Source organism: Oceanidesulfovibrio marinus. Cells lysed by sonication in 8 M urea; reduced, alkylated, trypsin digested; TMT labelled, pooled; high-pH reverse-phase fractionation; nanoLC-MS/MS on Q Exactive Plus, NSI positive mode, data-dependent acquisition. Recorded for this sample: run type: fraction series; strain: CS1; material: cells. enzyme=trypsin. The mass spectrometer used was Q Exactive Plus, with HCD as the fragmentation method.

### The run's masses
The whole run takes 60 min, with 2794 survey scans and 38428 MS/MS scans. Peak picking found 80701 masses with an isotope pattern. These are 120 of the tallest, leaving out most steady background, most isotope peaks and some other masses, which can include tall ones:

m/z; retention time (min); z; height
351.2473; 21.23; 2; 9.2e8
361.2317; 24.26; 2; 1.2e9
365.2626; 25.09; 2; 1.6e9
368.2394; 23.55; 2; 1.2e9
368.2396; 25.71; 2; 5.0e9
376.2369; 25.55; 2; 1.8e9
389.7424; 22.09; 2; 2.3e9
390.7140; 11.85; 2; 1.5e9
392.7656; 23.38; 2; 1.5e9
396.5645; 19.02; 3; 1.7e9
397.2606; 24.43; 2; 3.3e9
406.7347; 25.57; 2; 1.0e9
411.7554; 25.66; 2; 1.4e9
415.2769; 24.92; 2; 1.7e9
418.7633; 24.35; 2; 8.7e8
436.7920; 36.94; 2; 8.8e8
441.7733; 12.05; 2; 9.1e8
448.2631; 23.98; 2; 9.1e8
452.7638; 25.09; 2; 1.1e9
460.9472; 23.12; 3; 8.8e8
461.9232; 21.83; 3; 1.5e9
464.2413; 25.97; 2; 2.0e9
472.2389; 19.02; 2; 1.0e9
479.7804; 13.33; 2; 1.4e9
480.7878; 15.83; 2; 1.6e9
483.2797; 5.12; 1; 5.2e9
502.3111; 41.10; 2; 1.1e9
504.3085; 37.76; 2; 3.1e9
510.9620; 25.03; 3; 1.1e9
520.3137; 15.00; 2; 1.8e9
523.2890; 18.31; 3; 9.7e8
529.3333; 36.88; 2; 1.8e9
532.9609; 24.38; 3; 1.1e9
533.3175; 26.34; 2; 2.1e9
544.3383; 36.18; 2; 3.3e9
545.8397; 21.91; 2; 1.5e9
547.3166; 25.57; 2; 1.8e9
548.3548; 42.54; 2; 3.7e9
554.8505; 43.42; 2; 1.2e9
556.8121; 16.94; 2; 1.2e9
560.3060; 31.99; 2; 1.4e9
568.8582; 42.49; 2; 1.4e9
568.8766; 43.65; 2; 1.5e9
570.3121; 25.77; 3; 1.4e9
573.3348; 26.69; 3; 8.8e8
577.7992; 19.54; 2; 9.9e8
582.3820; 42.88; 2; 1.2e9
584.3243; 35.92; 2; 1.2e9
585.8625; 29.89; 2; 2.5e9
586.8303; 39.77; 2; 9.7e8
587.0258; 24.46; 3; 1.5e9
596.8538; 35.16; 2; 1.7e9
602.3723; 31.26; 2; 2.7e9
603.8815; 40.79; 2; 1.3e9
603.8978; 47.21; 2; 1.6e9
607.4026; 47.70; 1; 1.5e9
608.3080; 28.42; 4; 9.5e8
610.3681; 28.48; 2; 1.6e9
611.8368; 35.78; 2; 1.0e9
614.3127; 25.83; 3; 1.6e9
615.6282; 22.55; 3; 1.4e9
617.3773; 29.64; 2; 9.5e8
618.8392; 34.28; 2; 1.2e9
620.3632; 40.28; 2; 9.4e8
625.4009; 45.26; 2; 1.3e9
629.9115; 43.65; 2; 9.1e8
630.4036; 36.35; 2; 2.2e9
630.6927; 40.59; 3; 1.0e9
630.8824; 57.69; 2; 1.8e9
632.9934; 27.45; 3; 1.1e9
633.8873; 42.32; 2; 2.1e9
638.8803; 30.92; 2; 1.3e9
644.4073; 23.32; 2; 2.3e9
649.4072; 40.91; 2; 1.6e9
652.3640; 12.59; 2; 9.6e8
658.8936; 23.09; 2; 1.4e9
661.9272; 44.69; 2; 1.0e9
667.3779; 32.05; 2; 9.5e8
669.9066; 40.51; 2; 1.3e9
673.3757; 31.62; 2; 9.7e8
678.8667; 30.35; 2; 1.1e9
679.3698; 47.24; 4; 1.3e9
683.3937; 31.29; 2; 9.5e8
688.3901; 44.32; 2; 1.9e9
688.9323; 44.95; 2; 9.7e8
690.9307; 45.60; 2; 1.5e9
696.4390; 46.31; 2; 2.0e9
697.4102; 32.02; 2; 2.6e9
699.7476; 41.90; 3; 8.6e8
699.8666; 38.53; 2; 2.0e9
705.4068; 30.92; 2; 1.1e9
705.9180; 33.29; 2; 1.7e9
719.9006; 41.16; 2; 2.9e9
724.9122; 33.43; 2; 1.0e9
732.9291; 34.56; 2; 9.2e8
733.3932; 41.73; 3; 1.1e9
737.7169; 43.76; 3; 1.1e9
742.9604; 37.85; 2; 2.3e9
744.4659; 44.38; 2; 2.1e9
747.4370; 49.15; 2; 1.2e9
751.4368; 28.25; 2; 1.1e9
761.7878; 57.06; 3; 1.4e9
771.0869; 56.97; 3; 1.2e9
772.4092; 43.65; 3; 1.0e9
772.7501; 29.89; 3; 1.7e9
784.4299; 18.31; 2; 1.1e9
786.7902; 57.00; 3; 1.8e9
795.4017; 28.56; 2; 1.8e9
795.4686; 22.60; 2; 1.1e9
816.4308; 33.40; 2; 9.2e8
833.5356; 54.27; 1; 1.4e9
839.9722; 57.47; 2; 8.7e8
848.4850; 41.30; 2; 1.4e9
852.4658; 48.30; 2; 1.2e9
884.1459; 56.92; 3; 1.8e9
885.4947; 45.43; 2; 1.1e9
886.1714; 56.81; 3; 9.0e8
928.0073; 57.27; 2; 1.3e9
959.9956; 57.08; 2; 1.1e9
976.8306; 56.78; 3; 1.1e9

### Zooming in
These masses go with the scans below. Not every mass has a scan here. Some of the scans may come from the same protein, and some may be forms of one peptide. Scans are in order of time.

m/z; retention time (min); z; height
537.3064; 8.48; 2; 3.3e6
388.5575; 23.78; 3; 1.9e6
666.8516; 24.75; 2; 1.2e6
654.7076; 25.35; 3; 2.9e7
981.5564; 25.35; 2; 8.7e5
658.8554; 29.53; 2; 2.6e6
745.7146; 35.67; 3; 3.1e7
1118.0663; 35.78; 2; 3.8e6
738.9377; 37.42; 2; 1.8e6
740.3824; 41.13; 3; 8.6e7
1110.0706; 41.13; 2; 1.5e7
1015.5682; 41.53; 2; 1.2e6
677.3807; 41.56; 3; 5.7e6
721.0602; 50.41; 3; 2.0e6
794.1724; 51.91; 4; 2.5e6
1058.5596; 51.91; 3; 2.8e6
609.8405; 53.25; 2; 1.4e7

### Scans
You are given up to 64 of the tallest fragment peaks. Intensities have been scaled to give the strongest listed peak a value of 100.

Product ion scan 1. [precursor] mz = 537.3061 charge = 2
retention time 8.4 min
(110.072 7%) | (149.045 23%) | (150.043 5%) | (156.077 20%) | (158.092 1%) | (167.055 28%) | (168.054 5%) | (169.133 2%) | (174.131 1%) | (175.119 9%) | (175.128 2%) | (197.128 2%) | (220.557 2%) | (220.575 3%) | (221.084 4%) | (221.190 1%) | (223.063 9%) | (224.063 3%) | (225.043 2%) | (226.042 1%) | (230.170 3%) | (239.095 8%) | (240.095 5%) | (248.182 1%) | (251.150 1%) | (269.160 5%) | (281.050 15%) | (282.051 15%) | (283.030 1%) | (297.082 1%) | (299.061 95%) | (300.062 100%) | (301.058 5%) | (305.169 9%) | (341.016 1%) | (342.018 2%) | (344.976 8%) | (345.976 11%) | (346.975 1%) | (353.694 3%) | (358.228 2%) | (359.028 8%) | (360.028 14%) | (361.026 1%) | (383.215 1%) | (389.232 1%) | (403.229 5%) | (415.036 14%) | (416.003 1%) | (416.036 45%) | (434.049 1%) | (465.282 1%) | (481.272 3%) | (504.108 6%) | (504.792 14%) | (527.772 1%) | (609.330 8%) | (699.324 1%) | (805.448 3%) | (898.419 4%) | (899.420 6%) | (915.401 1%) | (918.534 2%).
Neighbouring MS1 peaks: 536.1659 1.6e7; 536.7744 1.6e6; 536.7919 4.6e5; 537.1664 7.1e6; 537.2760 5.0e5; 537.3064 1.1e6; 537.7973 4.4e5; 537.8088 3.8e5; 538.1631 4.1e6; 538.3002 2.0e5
Candidates, best first: {"[TMT6plex]-NHQPVLH": 0.65}
Source protein: FAD-binding oxidoreductase (E8L03_19270, A0ABX6NJS6), if the peptide is right
Ions assigned: y_1 (156.077) | b_3 (609.330) | immonium H (110.072) | y_2 (269.160) | b_5^2 (403.229) | intact tag (230.170) | b_2 (481.272) | b_5 (805.448) | b_4^2 (353.694) | b_6 (918.534) | y_2-H2O (251.150) | y_4 (465.282)

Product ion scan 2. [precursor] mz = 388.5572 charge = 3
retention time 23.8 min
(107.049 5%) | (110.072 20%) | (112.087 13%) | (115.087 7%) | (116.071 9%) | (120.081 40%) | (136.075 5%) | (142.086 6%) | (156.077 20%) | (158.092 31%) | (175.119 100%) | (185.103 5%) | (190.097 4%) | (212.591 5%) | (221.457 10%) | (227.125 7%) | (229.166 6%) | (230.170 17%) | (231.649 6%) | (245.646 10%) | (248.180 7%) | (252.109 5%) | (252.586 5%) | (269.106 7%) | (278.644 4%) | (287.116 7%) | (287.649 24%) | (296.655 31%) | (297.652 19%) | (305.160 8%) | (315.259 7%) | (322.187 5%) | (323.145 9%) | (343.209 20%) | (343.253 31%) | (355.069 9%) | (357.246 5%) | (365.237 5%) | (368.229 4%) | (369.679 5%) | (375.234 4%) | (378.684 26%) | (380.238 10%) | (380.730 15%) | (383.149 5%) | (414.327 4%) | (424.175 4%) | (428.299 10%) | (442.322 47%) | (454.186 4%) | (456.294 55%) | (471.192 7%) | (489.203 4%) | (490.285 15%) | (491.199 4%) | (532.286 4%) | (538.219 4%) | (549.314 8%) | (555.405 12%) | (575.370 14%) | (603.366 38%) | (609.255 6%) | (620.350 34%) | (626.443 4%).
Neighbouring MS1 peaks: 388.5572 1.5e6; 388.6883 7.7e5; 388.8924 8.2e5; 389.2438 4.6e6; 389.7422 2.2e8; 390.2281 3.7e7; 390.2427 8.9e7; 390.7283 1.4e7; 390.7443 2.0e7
Candidates, best first: {"[TMT6plex]-IVIANHMH": 0.99}
Source protein: FAD-binding oxidoreductase (E8L03_19270, A0ABX6NJS6)
Ions assigned: b_2 (442.322) | b_1 (343.253) | immonium H (110.072) | y_1 (156.077) | intact tag (230.170) | b_3 (555.405) | a_1 (315.259) | y_2-H2O (269.106) | y_2 (287.116) | y_5 (609.255) | y_3^2 (212.591) | y_3 (424.175) | b_4 (626.443) | a_2 (414.327) | y_4 (538.219)

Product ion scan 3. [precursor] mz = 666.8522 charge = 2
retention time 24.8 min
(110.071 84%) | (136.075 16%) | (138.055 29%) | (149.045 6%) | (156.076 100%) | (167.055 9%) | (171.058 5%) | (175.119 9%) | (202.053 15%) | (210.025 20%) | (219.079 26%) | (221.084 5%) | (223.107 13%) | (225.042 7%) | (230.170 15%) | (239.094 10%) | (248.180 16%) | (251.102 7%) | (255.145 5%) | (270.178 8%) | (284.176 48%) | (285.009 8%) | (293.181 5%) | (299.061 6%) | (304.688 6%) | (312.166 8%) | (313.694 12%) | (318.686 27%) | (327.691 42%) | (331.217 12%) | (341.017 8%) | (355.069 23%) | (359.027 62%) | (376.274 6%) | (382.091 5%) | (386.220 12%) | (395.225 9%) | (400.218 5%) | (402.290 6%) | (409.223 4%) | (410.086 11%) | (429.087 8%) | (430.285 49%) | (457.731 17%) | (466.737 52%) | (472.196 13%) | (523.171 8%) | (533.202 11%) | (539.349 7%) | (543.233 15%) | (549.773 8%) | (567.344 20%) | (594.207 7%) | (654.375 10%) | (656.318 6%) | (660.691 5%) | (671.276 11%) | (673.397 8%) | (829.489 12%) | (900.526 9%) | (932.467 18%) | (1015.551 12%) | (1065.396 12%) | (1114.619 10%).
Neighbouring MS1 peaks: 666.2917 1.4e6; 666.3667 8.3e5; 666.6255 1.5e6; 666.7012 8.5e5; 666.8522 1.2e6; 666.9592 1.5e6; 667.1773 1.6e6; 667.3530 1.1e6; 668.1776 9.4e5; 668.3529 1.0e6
Candidates, best first: {"AM[Oxidation]VDAGVVNVSVR": 0.80}
Source protein: UPF0597 protein E8L03_07345 (E8L03_07345, A0ABX6NGA8), if the peptide is right
Ions assigned: b_2 (219.079) | y_10 (1015.551) | y_8 (829.489) | y_11 (1114.619) | y_1 (175.119) | y_9 (900.526) | y_6 (673.397)

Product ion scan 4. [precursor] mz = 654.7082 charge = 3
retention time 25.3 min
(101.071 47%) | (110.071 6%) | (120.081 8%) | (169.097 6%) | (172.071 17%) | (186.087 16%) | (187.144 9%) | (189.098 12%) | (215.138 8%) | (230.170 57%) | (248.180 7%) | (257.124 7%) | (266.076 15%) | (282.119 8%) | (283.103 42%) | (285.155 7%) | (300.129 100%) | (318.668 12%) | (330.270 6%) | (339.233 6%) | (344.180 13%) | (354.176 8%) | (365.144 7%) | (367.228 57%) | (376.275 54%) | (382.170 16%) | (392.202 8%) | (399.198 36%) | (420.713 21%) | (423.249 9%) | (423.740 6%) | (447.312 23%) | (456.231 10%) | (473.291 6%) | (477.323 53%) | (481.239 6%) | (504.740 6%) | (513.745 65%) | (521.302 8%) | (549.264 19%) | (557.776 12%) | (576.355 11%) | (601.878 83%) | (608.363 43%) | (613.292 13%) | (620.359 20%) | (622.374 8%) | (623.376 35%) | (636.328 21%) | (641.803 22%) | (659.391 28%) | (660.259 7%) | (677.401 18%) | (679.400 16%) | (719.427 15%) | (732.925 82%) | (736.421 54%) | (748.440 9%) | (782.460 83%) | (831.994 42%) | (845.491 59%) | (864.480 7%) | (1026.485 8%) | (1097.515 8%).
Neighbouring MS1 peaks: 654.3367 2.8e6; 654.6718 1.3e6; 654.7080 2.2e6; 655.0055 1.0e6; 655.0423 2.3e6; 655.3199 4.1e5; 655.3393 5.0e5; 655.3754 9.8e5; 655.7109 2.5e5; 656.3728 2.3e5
Candidates, best first: {"NGQVVFDK[TMT6plex]PATEAK[TMT6plex]": 0.99}
Source protein: UPF0597 protein E8L03_07345 (E8L03_07345, A0ABX6NGA8)
Ions assigned: b_3 (300.129) | y_10^2 (782.460) | y_7^2 (601.878) | y_9^2 (732.925) | y_6 (845.491) | intact tag (230.170) | y_1 (376.275) | immonium Q (101.071) | y_11^2 (831.994) | b_3-NH3 (283.103) | b_4 (399.198) | y_8^2 (659.391) | y_2 (447.312) | FDK[TMT6plex] internal (620.359) | y_4 (677.401) | b_2 (172.071) | b_4-NH3 (382.170) | GQ internal (186.087) | VFDK[TMT6plex] internal (719.427) | y_3 (576.355) | y_6^2 (423.249) | y_5 (748.440) | b_3-H2O (282.119) | immonium F (120.081) | GQV internal (285.155) | DK[TMT6plex] internal (473.291) | PA internal (169.097) | b_5-NH3 (481.239)

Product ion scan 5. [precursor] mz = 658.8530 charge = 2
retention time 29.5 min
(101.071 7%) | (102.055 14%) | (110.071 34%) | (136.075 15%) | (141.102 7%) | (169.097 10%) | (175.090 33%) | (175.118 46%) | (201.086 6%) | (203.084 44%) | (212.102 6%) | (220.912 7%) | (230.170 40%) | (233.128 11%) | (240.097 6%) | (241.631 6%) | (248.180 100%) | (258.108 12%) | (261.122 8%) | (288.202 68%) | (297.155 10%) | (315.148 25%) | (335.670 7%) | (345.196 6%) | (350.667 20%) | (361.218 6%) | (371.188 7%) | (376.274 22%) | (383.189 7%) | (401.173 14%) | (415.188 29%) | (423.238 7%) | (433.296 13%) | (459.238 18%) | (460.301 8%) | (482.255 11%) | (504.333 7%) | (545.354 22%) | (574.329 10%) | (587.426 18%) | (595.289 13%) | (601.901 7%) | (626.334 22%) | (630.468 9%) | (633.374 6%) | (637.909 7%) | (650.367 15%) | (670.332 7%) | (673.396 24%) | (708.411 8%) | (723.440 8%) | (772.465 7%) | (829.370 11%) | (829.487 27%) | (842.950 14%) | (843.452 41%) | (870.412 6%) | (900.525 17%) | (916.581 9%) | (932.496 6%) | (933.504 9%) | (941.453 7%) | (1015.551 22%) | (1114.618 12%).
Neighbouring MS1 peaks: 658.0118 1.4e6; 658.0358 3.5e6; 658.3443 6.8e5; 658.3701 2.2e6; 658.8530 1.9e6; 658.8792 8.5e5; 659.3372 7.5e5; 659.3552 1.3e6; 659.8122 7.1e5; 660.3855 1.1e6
Candidates, best first: {"AMVDAGVVNVSVR": 0.99}
Source protein: UPF0597 protein E8L03_07345 (E8L03_07345, A0ABX6NGA8)
Ions assigned: y_1 (175.118) | b_2 (203.084) | a_2 (175.090) | y_8 (829.487) | y_6 (673.396) | y_10 (1015.551) | y_9 (900.525) | y_11 (1114.618) | y_5 (574.329) | y_7 (772.465) | y_3 (361.218)

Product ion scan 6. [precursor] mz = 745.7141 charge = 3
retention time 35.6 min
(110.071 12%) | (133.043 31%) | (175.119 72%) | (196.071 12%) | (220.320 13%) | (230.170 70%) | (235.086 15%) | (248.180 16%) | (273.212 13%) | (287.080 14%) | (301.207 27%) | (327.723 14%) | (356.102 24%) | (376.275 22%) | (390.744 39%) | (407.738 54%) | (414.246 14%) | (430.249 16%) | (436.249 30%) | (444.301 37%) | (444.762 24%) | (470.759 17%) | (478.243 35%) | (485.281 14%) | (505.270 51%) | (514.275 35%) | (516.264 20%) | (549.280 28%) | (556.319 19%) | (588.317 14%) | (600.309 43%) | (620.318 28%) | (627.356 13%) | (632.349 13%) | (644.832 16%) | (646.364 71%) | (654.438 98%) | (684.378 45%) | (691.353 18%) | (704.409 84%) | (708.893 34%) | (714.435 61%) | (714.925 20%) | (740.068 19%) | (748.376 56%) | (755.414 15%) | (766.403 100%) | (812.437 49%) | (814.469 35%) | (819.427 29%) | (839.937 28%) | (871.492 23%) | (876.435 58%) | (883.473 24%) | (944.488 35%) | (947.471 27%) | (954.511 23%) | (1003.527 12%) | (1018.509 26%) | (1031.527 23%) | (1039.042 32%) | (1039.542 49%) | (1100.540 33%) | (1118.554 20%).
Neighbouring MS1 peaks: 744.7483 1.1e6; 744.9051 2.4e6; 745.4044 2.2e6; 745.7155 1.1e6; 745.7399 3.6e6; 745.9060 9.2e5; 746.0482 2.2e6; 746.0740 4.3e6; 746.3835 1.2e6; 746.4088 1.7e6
Candidates, best first: {"[TMT6plex]-LTPIC[Carbamidomethyl]GC[Carbamidomethyl]SVAAGAGAAAGM[Oxidation]VR": 0.99}
Source protein: UPF0597 protein E8L03_07345 (E8L03_07345, A0ABX6NGA8)
Ions assigned: b_4 (654.438) | y_1 (175.119) | intact tag (230.170) | y_10 (876.435) | y_8 (748.376) | y_10-CH4SO (812.437) | y_8-CH4SO (684.378) | b_2 (444.301) | y_4 (478.243) | b_5 (814.469) | b_8-H2O (1100.540) | immonium C(cam) (133.043) | y_6 (620.318) | y_5 (549.280) | y_11 (947.471) | y_12 (1018.509) | y_11-CH4SO (883.473) | y_12-CH4SO (954.511) | b_7 (1031.527) | b_6 (871.492) | b_8 (1118.554) | y_6-CH4SO (556.319) | y_7 (691.353) | y_9-CH4SO (755.414) | y_4-CH4SO (414.246) | y_5-CH4SO (485.281) | y_7-CH4SO (627.356) | a_7 (1003.527)

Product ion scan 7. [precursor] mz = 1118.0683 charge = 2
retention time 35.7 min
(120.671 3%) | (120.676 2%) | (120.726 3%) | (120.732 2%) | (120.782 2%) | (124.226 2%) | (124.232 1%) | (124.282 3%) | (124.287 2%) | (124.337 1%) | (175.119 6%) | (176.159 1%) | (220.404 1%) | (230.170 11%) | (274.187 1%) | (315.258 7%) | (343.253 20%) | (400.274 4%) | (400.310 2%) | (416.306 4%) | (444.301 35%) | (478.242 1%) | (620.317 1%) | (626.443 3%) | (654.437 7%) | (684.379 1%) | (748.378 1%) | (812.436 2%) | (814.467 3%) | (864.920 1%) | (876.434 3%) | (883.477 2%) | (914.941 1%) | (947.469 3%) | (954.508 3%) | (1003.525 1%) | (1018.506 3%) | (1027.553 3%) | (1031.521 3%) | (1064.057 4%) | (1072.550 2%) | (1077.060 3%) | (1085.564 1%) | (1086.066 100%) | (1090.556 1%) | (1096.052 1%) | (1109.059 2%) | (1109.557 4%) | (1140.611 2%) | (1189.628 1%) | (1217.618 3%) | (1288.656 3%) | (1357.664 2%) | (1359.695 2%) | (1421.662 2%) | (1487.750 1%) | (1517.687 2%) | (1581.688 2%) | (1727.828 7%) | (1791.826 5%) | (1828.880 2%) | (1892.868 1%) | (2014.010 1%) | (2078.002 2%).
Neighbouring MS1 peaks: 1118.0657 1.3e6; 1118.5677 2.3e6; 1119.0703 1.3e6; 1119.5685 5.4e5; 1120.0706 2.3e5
Same neutral mass as scan 6, in a different charge state and at about the same time. Recurring here: scan 6's b_7, y_1, y_4, y_6, y_8, y_10, y_11 and y_12.
Candidates, best first: {"[TMT6plex]-LTPIC[Carbamidomethyl]GC[Carbamidomethyl]SVAAGAGAAAGM[Oxidation]VR": 0.99}
Source protein: UPF0597 protein E8L03_07345 (E8L03_07345, A0ABX6NGA8)
Ions assigned: precursor-CH4SO^2 (1086.066) | b_2 (444.301) | b_1 (343.253) | intact tag (230.170) | a_1 (315.258) | y_19-CH4SO (1727.828) | b_4 (654.437) | y_1 (175.119) | y_19 (1791.826) | a_2 (416.306) | precursor-NH3^2 (1109.557) | y_12-CH4SO (954.508) | b_5 (814.467) | y_12 (1018.506) | y_10 (876.434) | b_9 (1217.618) | b_10 (1288.656) | a_4 (626.443) | b_7 (1031.521) | y_11 (947.469) | y_17-CH4SO (1517.687) | y_10-CH4SO (812.436) | y_20-CH4SO (1828.880) | y_16-CH4SO (1357.664) | b_11 (1359.695) | y_11-CH4SO (883.477) | precursor-H2O^2 (1109.059) | y_14-CH4SO (1140.611) | y_17 (1581.688) | y_16 (1421.662) | a_9 (1189.628) | b_13 (1487.750) | y_8-CH4SO (684.379) | y_6 (620.317) | y_20 (1892.868) | y_8 (748.378) | y_2 (274.187) | y_4 (478.242) | a_7 (1003.525)

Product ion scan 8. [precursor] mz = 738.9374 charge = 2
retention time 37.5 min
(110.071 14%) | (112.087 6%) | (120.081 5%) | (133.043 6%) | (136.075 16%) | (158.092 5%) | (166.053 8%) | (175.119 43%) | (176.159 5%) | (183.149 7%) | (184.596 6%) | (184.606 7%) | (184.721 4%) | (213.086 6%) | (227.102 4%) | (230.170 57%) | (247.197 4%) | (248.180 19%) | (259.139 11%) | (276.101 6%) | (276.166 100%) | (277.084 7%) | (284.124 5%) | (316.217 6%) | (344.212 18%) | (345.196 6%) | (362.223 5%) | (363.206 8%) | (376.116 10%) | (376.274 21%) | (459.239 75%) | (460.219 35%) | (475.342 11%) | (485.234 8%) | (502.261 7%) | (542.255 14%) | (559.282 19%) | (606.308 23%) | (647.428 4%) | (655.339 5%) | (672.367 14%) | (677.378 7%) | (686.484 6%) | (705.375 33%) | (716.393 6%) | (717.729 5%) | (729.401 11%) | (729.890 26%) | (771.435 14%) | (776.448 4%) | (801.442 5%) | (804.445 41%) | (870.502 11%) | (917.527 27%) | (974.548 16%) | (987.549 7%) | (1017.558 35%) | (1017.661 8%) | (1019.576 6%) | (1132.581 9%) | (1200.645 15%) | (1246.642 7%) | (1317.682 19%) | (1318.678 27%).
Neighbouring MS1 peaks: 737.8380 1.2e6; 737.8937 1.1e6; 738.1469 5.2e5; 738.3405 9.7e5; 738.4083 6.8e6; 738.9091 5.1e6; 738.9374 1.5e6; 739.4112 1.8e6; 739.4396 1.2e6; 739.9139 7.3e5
Candidates, best first: {"[TMT6plex]-DN[Deamidated]SGLLATVK[TMT6plex]": 0.55}
Source protein: UPF0597 protein E8L03_07345 (E8L03_07345, A0ABX6NGA8), if the peptide is right
Ions assigned: intact tag (230.170) | b_2 (460.219) | y_1 (376.274) | y_2 (475.342) | b_1 (345.196) | y_4 (647.428)

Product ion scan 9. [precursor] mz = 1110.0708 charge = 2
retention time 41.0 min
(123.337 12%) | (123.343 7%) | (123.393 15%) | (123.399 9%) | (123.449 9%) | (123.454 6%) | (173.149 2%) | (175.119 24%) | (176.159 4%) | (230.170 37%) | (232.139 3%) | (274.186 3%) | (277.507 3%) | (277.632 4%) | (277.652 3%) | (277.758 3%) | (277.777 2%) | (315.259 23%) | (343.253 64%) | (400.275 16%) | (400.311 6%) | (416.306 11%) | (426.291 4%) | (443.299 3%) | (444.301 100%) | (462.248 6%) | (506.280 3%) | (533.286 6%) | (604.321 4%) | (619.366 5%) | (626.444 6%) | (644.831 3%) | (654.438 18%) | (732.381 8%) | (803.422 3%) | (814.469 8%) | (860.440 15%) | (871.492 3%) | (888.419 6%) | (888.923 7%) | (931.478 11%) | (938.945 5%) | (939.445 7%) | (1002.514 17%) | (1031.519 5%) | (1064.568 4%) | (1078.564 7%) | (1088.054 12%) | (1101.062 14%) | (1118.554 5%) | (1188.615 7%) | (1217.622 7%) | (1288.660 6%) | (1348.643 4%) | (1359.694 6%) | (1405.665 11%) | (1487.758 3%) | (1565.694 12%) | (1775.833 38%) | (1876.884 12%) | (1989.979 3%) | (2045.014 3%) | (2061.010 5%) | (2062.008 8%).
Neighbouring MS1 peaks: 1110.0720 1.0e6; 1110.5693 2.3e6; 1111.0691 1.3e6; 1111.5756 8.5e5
Relative to scan 6, the neutral mass is about 15.99 Da lighter. Shared peaks include scan 6's b_2, b_4, b_5, b_6, b_7, b_8 and y_1. Moved by the same mass: scan 6's y_4 to 462.248, y_5 to 533.286, y_6 to 604.321, y_8 to 732.381, y_10 to 860.440.
Candidates, best first: {"[TMT6plex]-LTPIC[Carbamidomethyl]GC[Carbamidomethyl]SVAAGAGAAAGMVR": 0.99}
Source protein: UPF0597 protein E8L03_07345 (E8L03_07345, A0ABX6NGA8)
Ions assigned: b_2 (444.301) | b_1 (343.253) | y_19 (1775.833) | intact tag (230.170) | y_1 (175.119) | a_1 (315.259) | b_4 (654.438) | y_12 (1002.514) | y_10 (860.440) | precursor-H2O^2 (1101.062) | y_20 (1876.884) | y_17 (1565.694) | y_16 (1405.665) | y_11 (931.478) | a_2 (416.306) | b_5 (814.469) | y_8 (732.381) | y_14 (1188.615) | y_19^2 M+1 (888.923) | b_9 (1217.622) | y_20^2 M+1 (939.445) | b_10 (1288.660) | b_11 (1359.694) | y_4 (462.248) | y_19^2 (888.419) | a_4 (626.444) | y_5 (533.286) | b_7 (1031.519) | b_8 (1118.554) | y_20^2 (938.945) | b_2-H2O (426.291) | y_6 (604.321) | y_15 (1348.643) | y_9 (803.422) | b_6 (871.492) | b_20 (2045.014) | y_2 (274.186) | b_13 (1487.758)

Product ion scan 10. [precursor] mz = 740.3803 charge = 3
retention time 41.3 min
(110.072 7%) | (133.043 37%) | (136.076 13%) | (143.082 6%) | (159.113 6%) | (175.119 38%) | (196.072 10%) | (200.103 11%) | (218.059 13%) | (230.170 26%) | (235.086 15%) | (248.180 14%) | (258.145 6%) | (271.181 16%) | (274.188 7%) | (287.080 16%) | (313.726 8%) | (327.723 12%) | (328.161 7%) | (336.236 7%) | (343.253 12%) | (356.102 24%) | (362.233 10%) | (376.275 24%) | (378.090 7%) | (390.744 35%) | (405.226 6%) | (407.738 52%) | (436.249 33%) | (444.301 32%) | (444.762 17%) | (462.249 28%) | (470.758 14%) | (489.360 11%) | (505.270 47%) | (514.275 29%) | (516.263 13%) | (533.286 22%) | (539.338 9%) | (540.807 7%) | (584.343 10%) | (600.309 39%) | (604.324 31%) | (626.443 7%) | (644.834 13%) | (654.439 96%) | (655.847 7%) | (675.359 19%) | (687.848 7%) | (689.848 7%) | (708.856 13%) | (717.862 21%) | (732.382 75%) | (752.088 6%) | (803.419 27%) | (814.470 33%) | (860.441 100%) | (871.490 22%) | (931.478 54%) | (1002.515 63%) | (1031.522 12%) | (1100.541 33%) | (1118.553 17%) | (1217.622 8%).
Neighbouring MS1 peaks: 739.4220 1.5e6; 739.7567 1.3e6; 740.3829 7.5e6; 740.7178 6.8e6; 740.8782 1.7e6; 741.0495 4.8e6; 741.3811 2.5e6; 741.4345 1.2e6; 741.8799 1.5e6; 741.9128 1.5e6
The same neutral mass as scan 9, at another charge and at about the same time. Shared peaks include scan 9's y_4, y_5, y_6, y_8, y_9, y_10, y_11 and y_12.
Candidates, best first: {"[TMT6plex]-LTPIC[Carbamidomethyl]GC[Carbamidomethyl]SVAAGAGAAAGMVR": 0.99}
Source protein: UPF0597 protein E8L03_07345 (E8L03_07345, A0ABX6NGA8)
Ions assigned: y_10 (860.441) | b_4 (654.439) | y_8 (732.382) | y_12 (1002.515) | y_11 (931.478) | y_1 (175.119) | immonium C(cam) (133.043) | b_8-H2O (1100.541) | b_5 (814.470) | b_2 (444.301) | y_6 (604.324) | y_4 (462.249) | y_9 (803.419) | intact tag (230.170) | y_5 (533.286) | b_6 (871.490) | y_7 (675.359) | b_8 (1118.553) | C[Carbamidomethyl]G internal (218.059) | y_5-NH3 (516.263) | b_1 (343.253) | b_7 (1031.522) | AAG internal (200.103) | b_9 (1217.622) | a_4 (626.443) | y_2 (274.188) | C[Carbamidomethyl]GC[Carbamidomethyl] internal (378.090) | SVA internal (258.145) | y_3 (405.226) | AA internal (143.082)

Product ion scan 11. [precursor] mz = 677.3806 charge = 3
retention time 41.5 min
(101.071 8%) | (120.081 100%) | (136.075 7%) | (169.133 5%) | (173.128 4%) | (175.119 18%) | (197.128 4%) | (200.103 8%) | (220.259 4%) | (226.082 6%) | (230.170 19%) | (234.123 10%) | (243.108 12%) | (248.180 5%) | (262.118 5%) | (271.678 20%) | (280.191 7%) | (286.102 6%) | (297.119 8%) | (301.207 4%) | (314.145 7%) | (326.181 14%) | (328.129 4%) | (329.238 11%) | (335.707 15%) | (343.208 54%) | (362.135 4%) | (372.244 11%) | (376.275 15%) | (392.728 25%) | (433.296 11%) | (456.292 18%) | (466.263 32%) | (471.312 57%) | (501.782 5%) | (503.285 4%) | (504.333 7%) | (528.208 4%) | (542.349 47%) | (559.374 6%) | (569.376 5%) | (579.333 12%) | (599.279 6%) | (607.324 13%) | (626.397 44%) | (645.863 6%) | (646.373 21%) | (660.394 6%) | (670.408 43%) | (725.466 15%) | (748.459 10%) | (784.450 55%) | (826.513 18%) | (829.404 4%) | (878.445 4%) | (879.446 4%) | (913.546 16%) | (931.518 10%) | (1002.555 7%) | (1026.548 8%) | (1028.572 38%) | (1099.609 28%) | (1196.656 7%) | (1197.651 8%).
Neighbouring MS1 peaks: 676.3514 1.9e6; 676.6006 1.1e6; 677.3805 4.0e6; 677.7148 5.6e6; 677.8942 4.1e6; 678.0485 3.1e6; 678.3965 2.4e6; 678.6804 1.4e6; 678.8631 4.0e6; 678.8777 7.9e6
Candidates, best first: {"[TMT6plex]-AAVAQNFAN[Deamidated]STVGLIPAR": 0.99}
Source protein: FAD-binding oxidoreductase (E8L03_19270, A0ABX6NJS6)
Ions assigned: immonium F (120.081) | b_3 (471.312) | b_6 (784.450) | y_3 (343.208) | b_4 (542.349) | y_6 (626.397) | b_5 (670.408) | y_10 (1028.572) | y_11 (1099.609) | intact tag (230.170) | y_1 (175.119) | y_4 (456.292) | y_8 (826.513) | y_9 (913.546) | y_7 (725.466) | y_3-NH3 (326.181) | QN internal (243.108) | b_2 (372.244) | b_7 (931.518) | NF-CO internal (234.123) | AQ internal (200.103) | immonium Q (101.071) | AQN internal (314.145) | b_8 (1002.555) | NF internal (262.118) | y_5 (569.376) | b_1 (301.207)

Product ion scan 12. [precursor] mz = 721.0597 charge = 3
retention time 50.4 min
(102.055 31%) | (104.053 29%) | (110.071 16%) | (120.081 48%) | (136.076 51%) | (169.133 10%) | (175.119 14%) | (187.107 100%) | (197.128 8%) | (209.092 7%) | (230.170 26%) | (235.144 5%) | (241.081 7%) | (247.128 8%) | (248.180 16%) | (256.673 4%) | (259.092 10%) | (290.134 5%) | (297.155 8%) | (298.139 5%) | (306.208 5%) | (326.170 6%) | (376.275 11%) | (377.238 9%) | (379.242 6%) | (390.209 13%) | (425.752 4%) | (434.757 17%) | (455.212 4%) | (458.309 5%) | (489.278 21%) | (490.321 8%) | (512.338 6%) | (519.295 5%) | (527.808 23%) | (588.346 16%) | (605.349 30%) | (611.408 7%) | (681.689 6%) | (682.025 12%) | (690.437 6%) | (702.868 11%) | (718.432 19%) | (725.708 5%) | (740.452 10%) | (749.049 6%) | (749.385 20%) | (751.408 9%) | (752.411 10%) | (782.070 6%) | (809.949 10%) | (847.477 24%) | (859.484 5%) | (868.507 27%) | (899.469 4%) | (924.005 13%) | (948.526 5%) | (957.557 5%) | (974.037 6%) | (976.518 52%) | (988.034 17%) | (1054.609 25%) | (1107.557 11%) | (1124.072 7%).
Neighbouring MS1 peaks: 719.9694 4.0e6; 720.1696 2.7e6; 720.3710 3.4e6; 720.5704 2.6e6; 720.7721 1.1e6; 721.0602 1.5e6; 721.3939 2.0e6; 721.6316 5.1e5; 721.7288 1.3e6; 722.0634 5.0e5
Candidates, best first: {"[TMT6plex]-FIDLEEMPGK[TMT6plex]VEQPA": 0.99}
Source protein: FAD-binding oxidoreductase (E8L03_19270, A0ABX6NJS6)
Ions assigned: y_2 (187.107) | b_6 (976.518) | immonium F (120.081) | immonium E (102.055) | b_3 (605.349) | immonium M (104.053) | PGK[TMT6plex]VEQ internal (868.507) | intact tag (230.170) | y_8 (1054.609) | b_5 (847.477) | y_8^2 (527.808) | b_4 (718.432) | b_13^2 (988.034) | b_12^2 (924.005) | b_7 (1107.557) | b_10^2 (809.949) | EE internal (259.092) | PGK[TMT6plex]VE internal (740.452) | b_1 (377.238) | b_2 (490.321) | y_3-H2O (297.155) | EE-H2O internal (241.081) | PGK[TMT6plex]V internal (611.408) | PGK[TMT6plex] internal (512.338) | a_4 (690.437) | b_11^2 (859.484) | a_6 (948.526) | y_8-NH3^2 (519.295) | y_7 (957.557) | y_3-NH3 (298.139)

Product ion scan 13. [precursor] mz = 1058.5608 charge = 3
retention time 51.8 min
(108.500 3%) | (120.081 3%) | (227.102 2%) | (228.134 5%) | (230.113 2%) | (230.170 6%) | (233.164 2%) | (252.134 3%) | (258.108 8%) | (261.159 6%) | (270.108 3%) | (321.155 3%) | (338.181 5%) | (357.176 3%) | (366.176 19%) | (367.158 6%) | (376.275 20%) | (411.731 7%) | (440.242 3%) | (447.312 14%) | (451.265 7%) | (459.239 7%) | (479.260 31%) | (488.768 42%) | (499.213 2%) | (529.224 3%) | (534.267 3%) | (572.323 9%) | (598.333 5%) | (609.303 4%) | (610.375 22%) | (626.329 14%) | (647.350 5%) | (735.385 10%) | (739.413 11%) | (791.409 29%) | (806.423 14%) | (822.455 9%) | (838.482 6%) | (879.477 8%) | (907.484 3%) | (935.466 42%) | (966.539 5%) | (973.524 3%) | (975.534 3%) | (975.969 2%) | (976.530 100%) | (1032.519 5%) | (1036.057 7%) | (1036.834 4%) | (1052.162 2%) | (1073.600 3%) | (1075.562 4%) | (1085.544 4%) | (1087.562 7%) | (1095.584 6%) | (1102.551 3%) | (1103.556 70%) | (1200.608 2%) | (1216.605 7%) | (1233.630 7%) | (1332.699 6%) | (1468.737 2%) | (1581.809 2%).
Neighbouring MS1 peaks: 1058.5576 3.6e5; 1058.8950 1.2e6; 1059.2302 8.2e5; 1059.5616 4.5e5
Candidates, best first: {"[TMT6plex]-NDIYAEPAPPGNIFLVQEPGPDYAK[TMT6plex]": 0.99}
Source protein: Helix-turn-helix transcriptional regulator (DQK91_19790, A0A6P1ZAT6)
Ions assigned: y_7 (976.530) | b_8 (1103.556) | b_6 (935.466) | y_7^2 (488.768) | PPGNI internal (479.260) | y_3 (610.375) | y_1 (376.275) | PPGN internal (366.176) | b_5 (806.423) | y_2 (447.312) | PPGNIF internal (626.329) | b_4 (735.385) | b_3 (572.323) | y_5 (822.455) | y_6 (879.477) | QE internal (258.108) | b_2 (459.239) | y_5^2 (411.731) | y_9 (1233.630) | y_8-H2O (1087.562) | y_17^2 (1036.057) | y_9-NH3 (1216.605) | PGPD internal (367.158) | intact tag (230.170) | y_10 (1332.699) | IF internal (261.159) | b_7 (1032.519) | NI internal (228.134) | b_8-H2O (1085.544) | a_8 (1075.562) | VQE internal (357.176) | immonium F (120.081) | PPG internal (252.134) | GPD internal (270.108) | PAPPGN internal (534.267) | y_6^2 (440.242) | b_12 (1468.737) | QE-CO internal (230.113) | b_13 (1581.809) | b_9 (1200.608) | EP internal (227.102) | IF-CO internal (233.164)

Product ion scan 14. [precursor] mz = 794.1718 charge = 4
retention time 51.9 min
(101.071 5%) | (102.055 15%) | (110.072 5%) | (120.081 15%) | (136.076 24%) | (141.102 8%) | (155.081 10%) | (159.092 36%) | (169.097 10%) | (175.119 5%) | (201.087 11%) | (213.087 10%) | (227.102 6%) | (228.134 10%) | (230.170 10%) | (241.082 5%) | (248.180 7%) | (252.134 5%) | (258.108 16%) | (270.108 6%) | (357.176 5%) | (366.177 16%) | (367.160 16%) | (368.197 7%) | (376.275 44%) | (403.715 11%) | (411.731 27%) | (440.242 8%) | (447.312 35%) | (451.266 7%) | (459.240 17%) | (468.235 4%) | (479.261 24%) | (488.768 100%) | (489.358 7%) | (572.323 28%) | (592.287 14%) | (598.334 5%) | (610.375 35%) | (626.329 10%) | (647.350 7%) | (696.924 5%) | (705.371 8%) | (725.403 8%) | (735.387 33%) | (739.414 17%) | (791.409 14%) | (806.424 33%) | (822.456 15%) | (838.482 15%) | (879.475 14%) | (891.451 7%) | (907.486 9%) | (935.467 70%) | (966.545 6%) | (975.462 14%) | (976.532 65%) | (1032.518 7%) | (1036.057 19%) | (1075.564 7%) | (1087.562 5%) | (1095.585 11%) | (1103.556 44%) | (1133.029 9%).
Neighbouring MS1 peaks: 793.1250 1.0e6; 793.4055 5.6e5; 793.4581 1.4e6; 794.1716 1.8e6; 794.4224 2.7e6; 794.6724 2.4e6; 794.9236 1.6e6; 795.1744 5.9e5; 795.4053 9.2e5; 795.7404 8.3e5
The same neutral mass as scan 13, in a different charge state and at about the same time. Shared peaks include scan 13's y_3, y_5, y_5^2, y_6, y_6^2, y_7, y_7^2 and y_17^2.
Candidates, best first: {"[TMT6plex]-NDIYAEPAPPGNIFLVQEPGPDYAK[TMT6plex]": 0.99}
Source protein: Helix-turn-helix transcriptional regulator (DQK91_19790, A0A6P1ZAT6)
Ions assigned: y_7^2 (488.768) | b_6 (935.467) | y_7 (976.532) | y_1 (376.275) | b_8 (1103.556) | y_3 (610.375) | y_2 (447.312) | b_4 (735.387) | b_5 (806.424) | b_3 (572.323) | y_5^2 (411.731) | PPGNI internal (479.261) | immonium Y (136.076) | y_17^2 (1036.057) | b_2 (459.240) | PGPD internal (367.160) | QE internal (258.108) | PPGN internal (366.177) | y_5 (822.456) | immonium E (102.055) | immonium F (120.081) | y_6 (879.475) | AE internal (201.087) | PPGNIF internal (626.329) | PG internal (155.081) | intact tag (230.170) | NI internal (228.134) | PA internal (169.097) | PD internal (213.087) | y_4 (725.403) | y_6^2 (440.242) | PA-CO internal (141.102) | a_8 (1075.564) | b_7 (1032.518) | GPD internal (270.108) | EP internal (227.102) | VQE internal (357.176) | immonium Q (101.071) | PPG internal (252.134) | y_8-H2O (1087.562)

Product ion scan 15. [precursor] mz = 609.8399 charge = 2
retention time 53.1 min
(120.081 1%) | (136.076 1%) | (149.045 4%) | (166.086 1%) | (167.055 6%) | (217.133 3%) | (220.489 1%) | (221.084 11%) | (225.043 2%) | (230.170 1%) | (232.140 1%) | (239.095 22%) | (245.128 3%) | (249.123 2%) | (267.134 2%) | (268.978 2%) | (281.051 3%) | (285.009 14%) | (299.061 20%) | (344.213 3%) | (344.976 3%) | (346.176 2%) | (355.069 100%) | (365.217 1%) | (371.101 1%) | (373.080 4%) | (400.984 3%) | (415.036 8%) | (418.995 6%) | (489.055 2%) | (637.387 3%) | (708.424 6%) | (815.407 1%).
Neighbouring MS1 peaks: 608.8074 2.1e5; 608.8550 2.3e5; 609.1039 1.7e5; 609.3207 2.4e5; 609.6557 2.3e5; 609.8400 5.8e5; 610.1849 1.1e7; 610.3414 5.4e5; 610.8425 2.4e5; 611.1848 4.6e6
Candidates, best first: {"[TMT6plex]-NPPVAPFTF": 0.85}
Source protein: FAD-binding oxidoreductase (E8L03_19270, A0ABX6NJS6)
Ions assigned: b_5 (708.424) | b_4 (637.387) | b_1 (344.213) | y_2 (267.134) | y_2-H2O (249.123) | y_1 (166.086) | immonium F (120.081) | intact tag (230.170)

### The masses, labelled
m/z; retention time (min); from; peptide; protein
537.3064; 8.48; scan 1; [TMT6plex]-NHQPVLH (uncertain); FAD-binding oxidoreductase (A0ABX6NJS6), if the peptide is right
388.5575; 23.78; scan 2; [TMT6plex]-IVIANHMH; FAD-binding oxidoreductase (A0ABX6NJS6)
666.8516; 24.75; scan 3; AM[Oxidation]VDAGVVNVSVR (uncertain); UPF0597 protein E8L03_07345 (A0ABX6NGA8), if the peptide is right
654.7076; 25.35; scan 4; NGQVVFDK[TMT6plex]PATEAK[TMT6plex]; UPF0597 protein E8L03_07345 (A0ABX6NGA8)
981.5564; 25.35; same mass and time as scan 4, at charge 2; NGQVVFDK[TMT6plex]PATEAK[TMT6plex]; UPF0597 protein E8L03_07345 (A0ABX6NGA8)
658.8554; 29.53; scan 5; AMVDAGVVNVSVR; UPF0597 protein E8L03_07345 (A0ABX6NGA8)
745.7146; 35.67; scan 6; [TMT6plex]-LTPIC[Carbamidomethyl]GC[Carbamidomethyl]SVAAGAGAAAGM[Oxidation]VR; UPF0597 protein E8L03_07345 (A0ABX6NGA8)
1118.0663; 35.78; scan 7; [TMT6plex]-LTPIC[Carbamidomethyl]GC[Carbamidomethyl]SVAAGAGAAAGM[Oxidation]VR; UPF0597 protein E8L03_07345 (A0ABX6NGA8)
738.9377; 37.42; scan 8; [TMT6plex]-DN[Deamidated]SGLLATVK[TMT6plex] (uncertain); UPF0597 protein E8L03_07345 (A0ABX6NGA8), if the peptide is right
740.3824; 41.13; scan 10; [TMT6plex]-LTPIC[Carbamidomethyl]GC[Carbamidomethyl]SVAAGAGAAAGMVR; UPF0597 protein E8L03_07345 (A0ABX6NGA8)
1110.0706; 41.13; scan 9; [TMT6plex]-LTPIC[Carbamidomethyl]GC[Carbamidomethyl]SVAAGAGAAAGMVR; UPF0597 protein E8L03_07345 (A0ABX6NGA8)
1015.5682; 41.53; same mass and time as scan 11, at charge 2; [TMT6plex]-AAVAQNFAN[Deamidated]STVGLIPAR; FAD-binding oxidoreductase (A0ABX6NJS6)
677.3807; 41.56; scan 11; [TMT6plex]-AAVAQNFAN[Deamidated]STVGLIPAR; FAD-binding oxidoreductase (A0ABX6NJS6)
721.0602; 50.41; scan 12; [TMT6plex]-FIDLEEMPGK[TMT6plex]VEQPA; FAD-binding oxidoreductase (A0ABX6NJS6)
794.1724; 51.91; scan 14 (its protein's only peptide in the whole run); [TMT6plex]-NDIYAEPAPPGNIFLVQEPGPDYAK[TMT6plex]; Helix-turn-helix transcriptional regulator (A0A6P1ZAT6) (rests on one peptide)
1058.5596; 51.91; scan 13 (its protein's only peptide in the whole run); [TMT6plex]-NDIYAEPAPPGNIFLVQEPGPDYAK[TMT6plex]; Helix-turn-helix transcriptional regulator (A0A6P1ZAT6) (rests on one peptide)
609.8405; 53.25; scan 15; [TMT6plex]-NPPVAPFTF; FAD-binding oxidoreductase (A0ABX6NJS6)

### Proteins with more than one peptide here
- Scans 2, 11, 12 and 15: 4 peptides of FAD-binding oxidoreductase (E8L03_19270, A0ABX6NJS6). These scans cover residues 598-605, 690-698, 850-867 and 1200-1214 of its 1214 residues. Scan 1 may belong here too.
- Scans 4, 5, 6, 7, 9 and 10: 3 peptides of UPF0597 protein E8L03_07345 (E8L03_07345, A0ABX6NGA8). These scans cover residues 100-112, 148-161 and 307-327 of its 426 residues. Scans 3 and 8 may belong here too.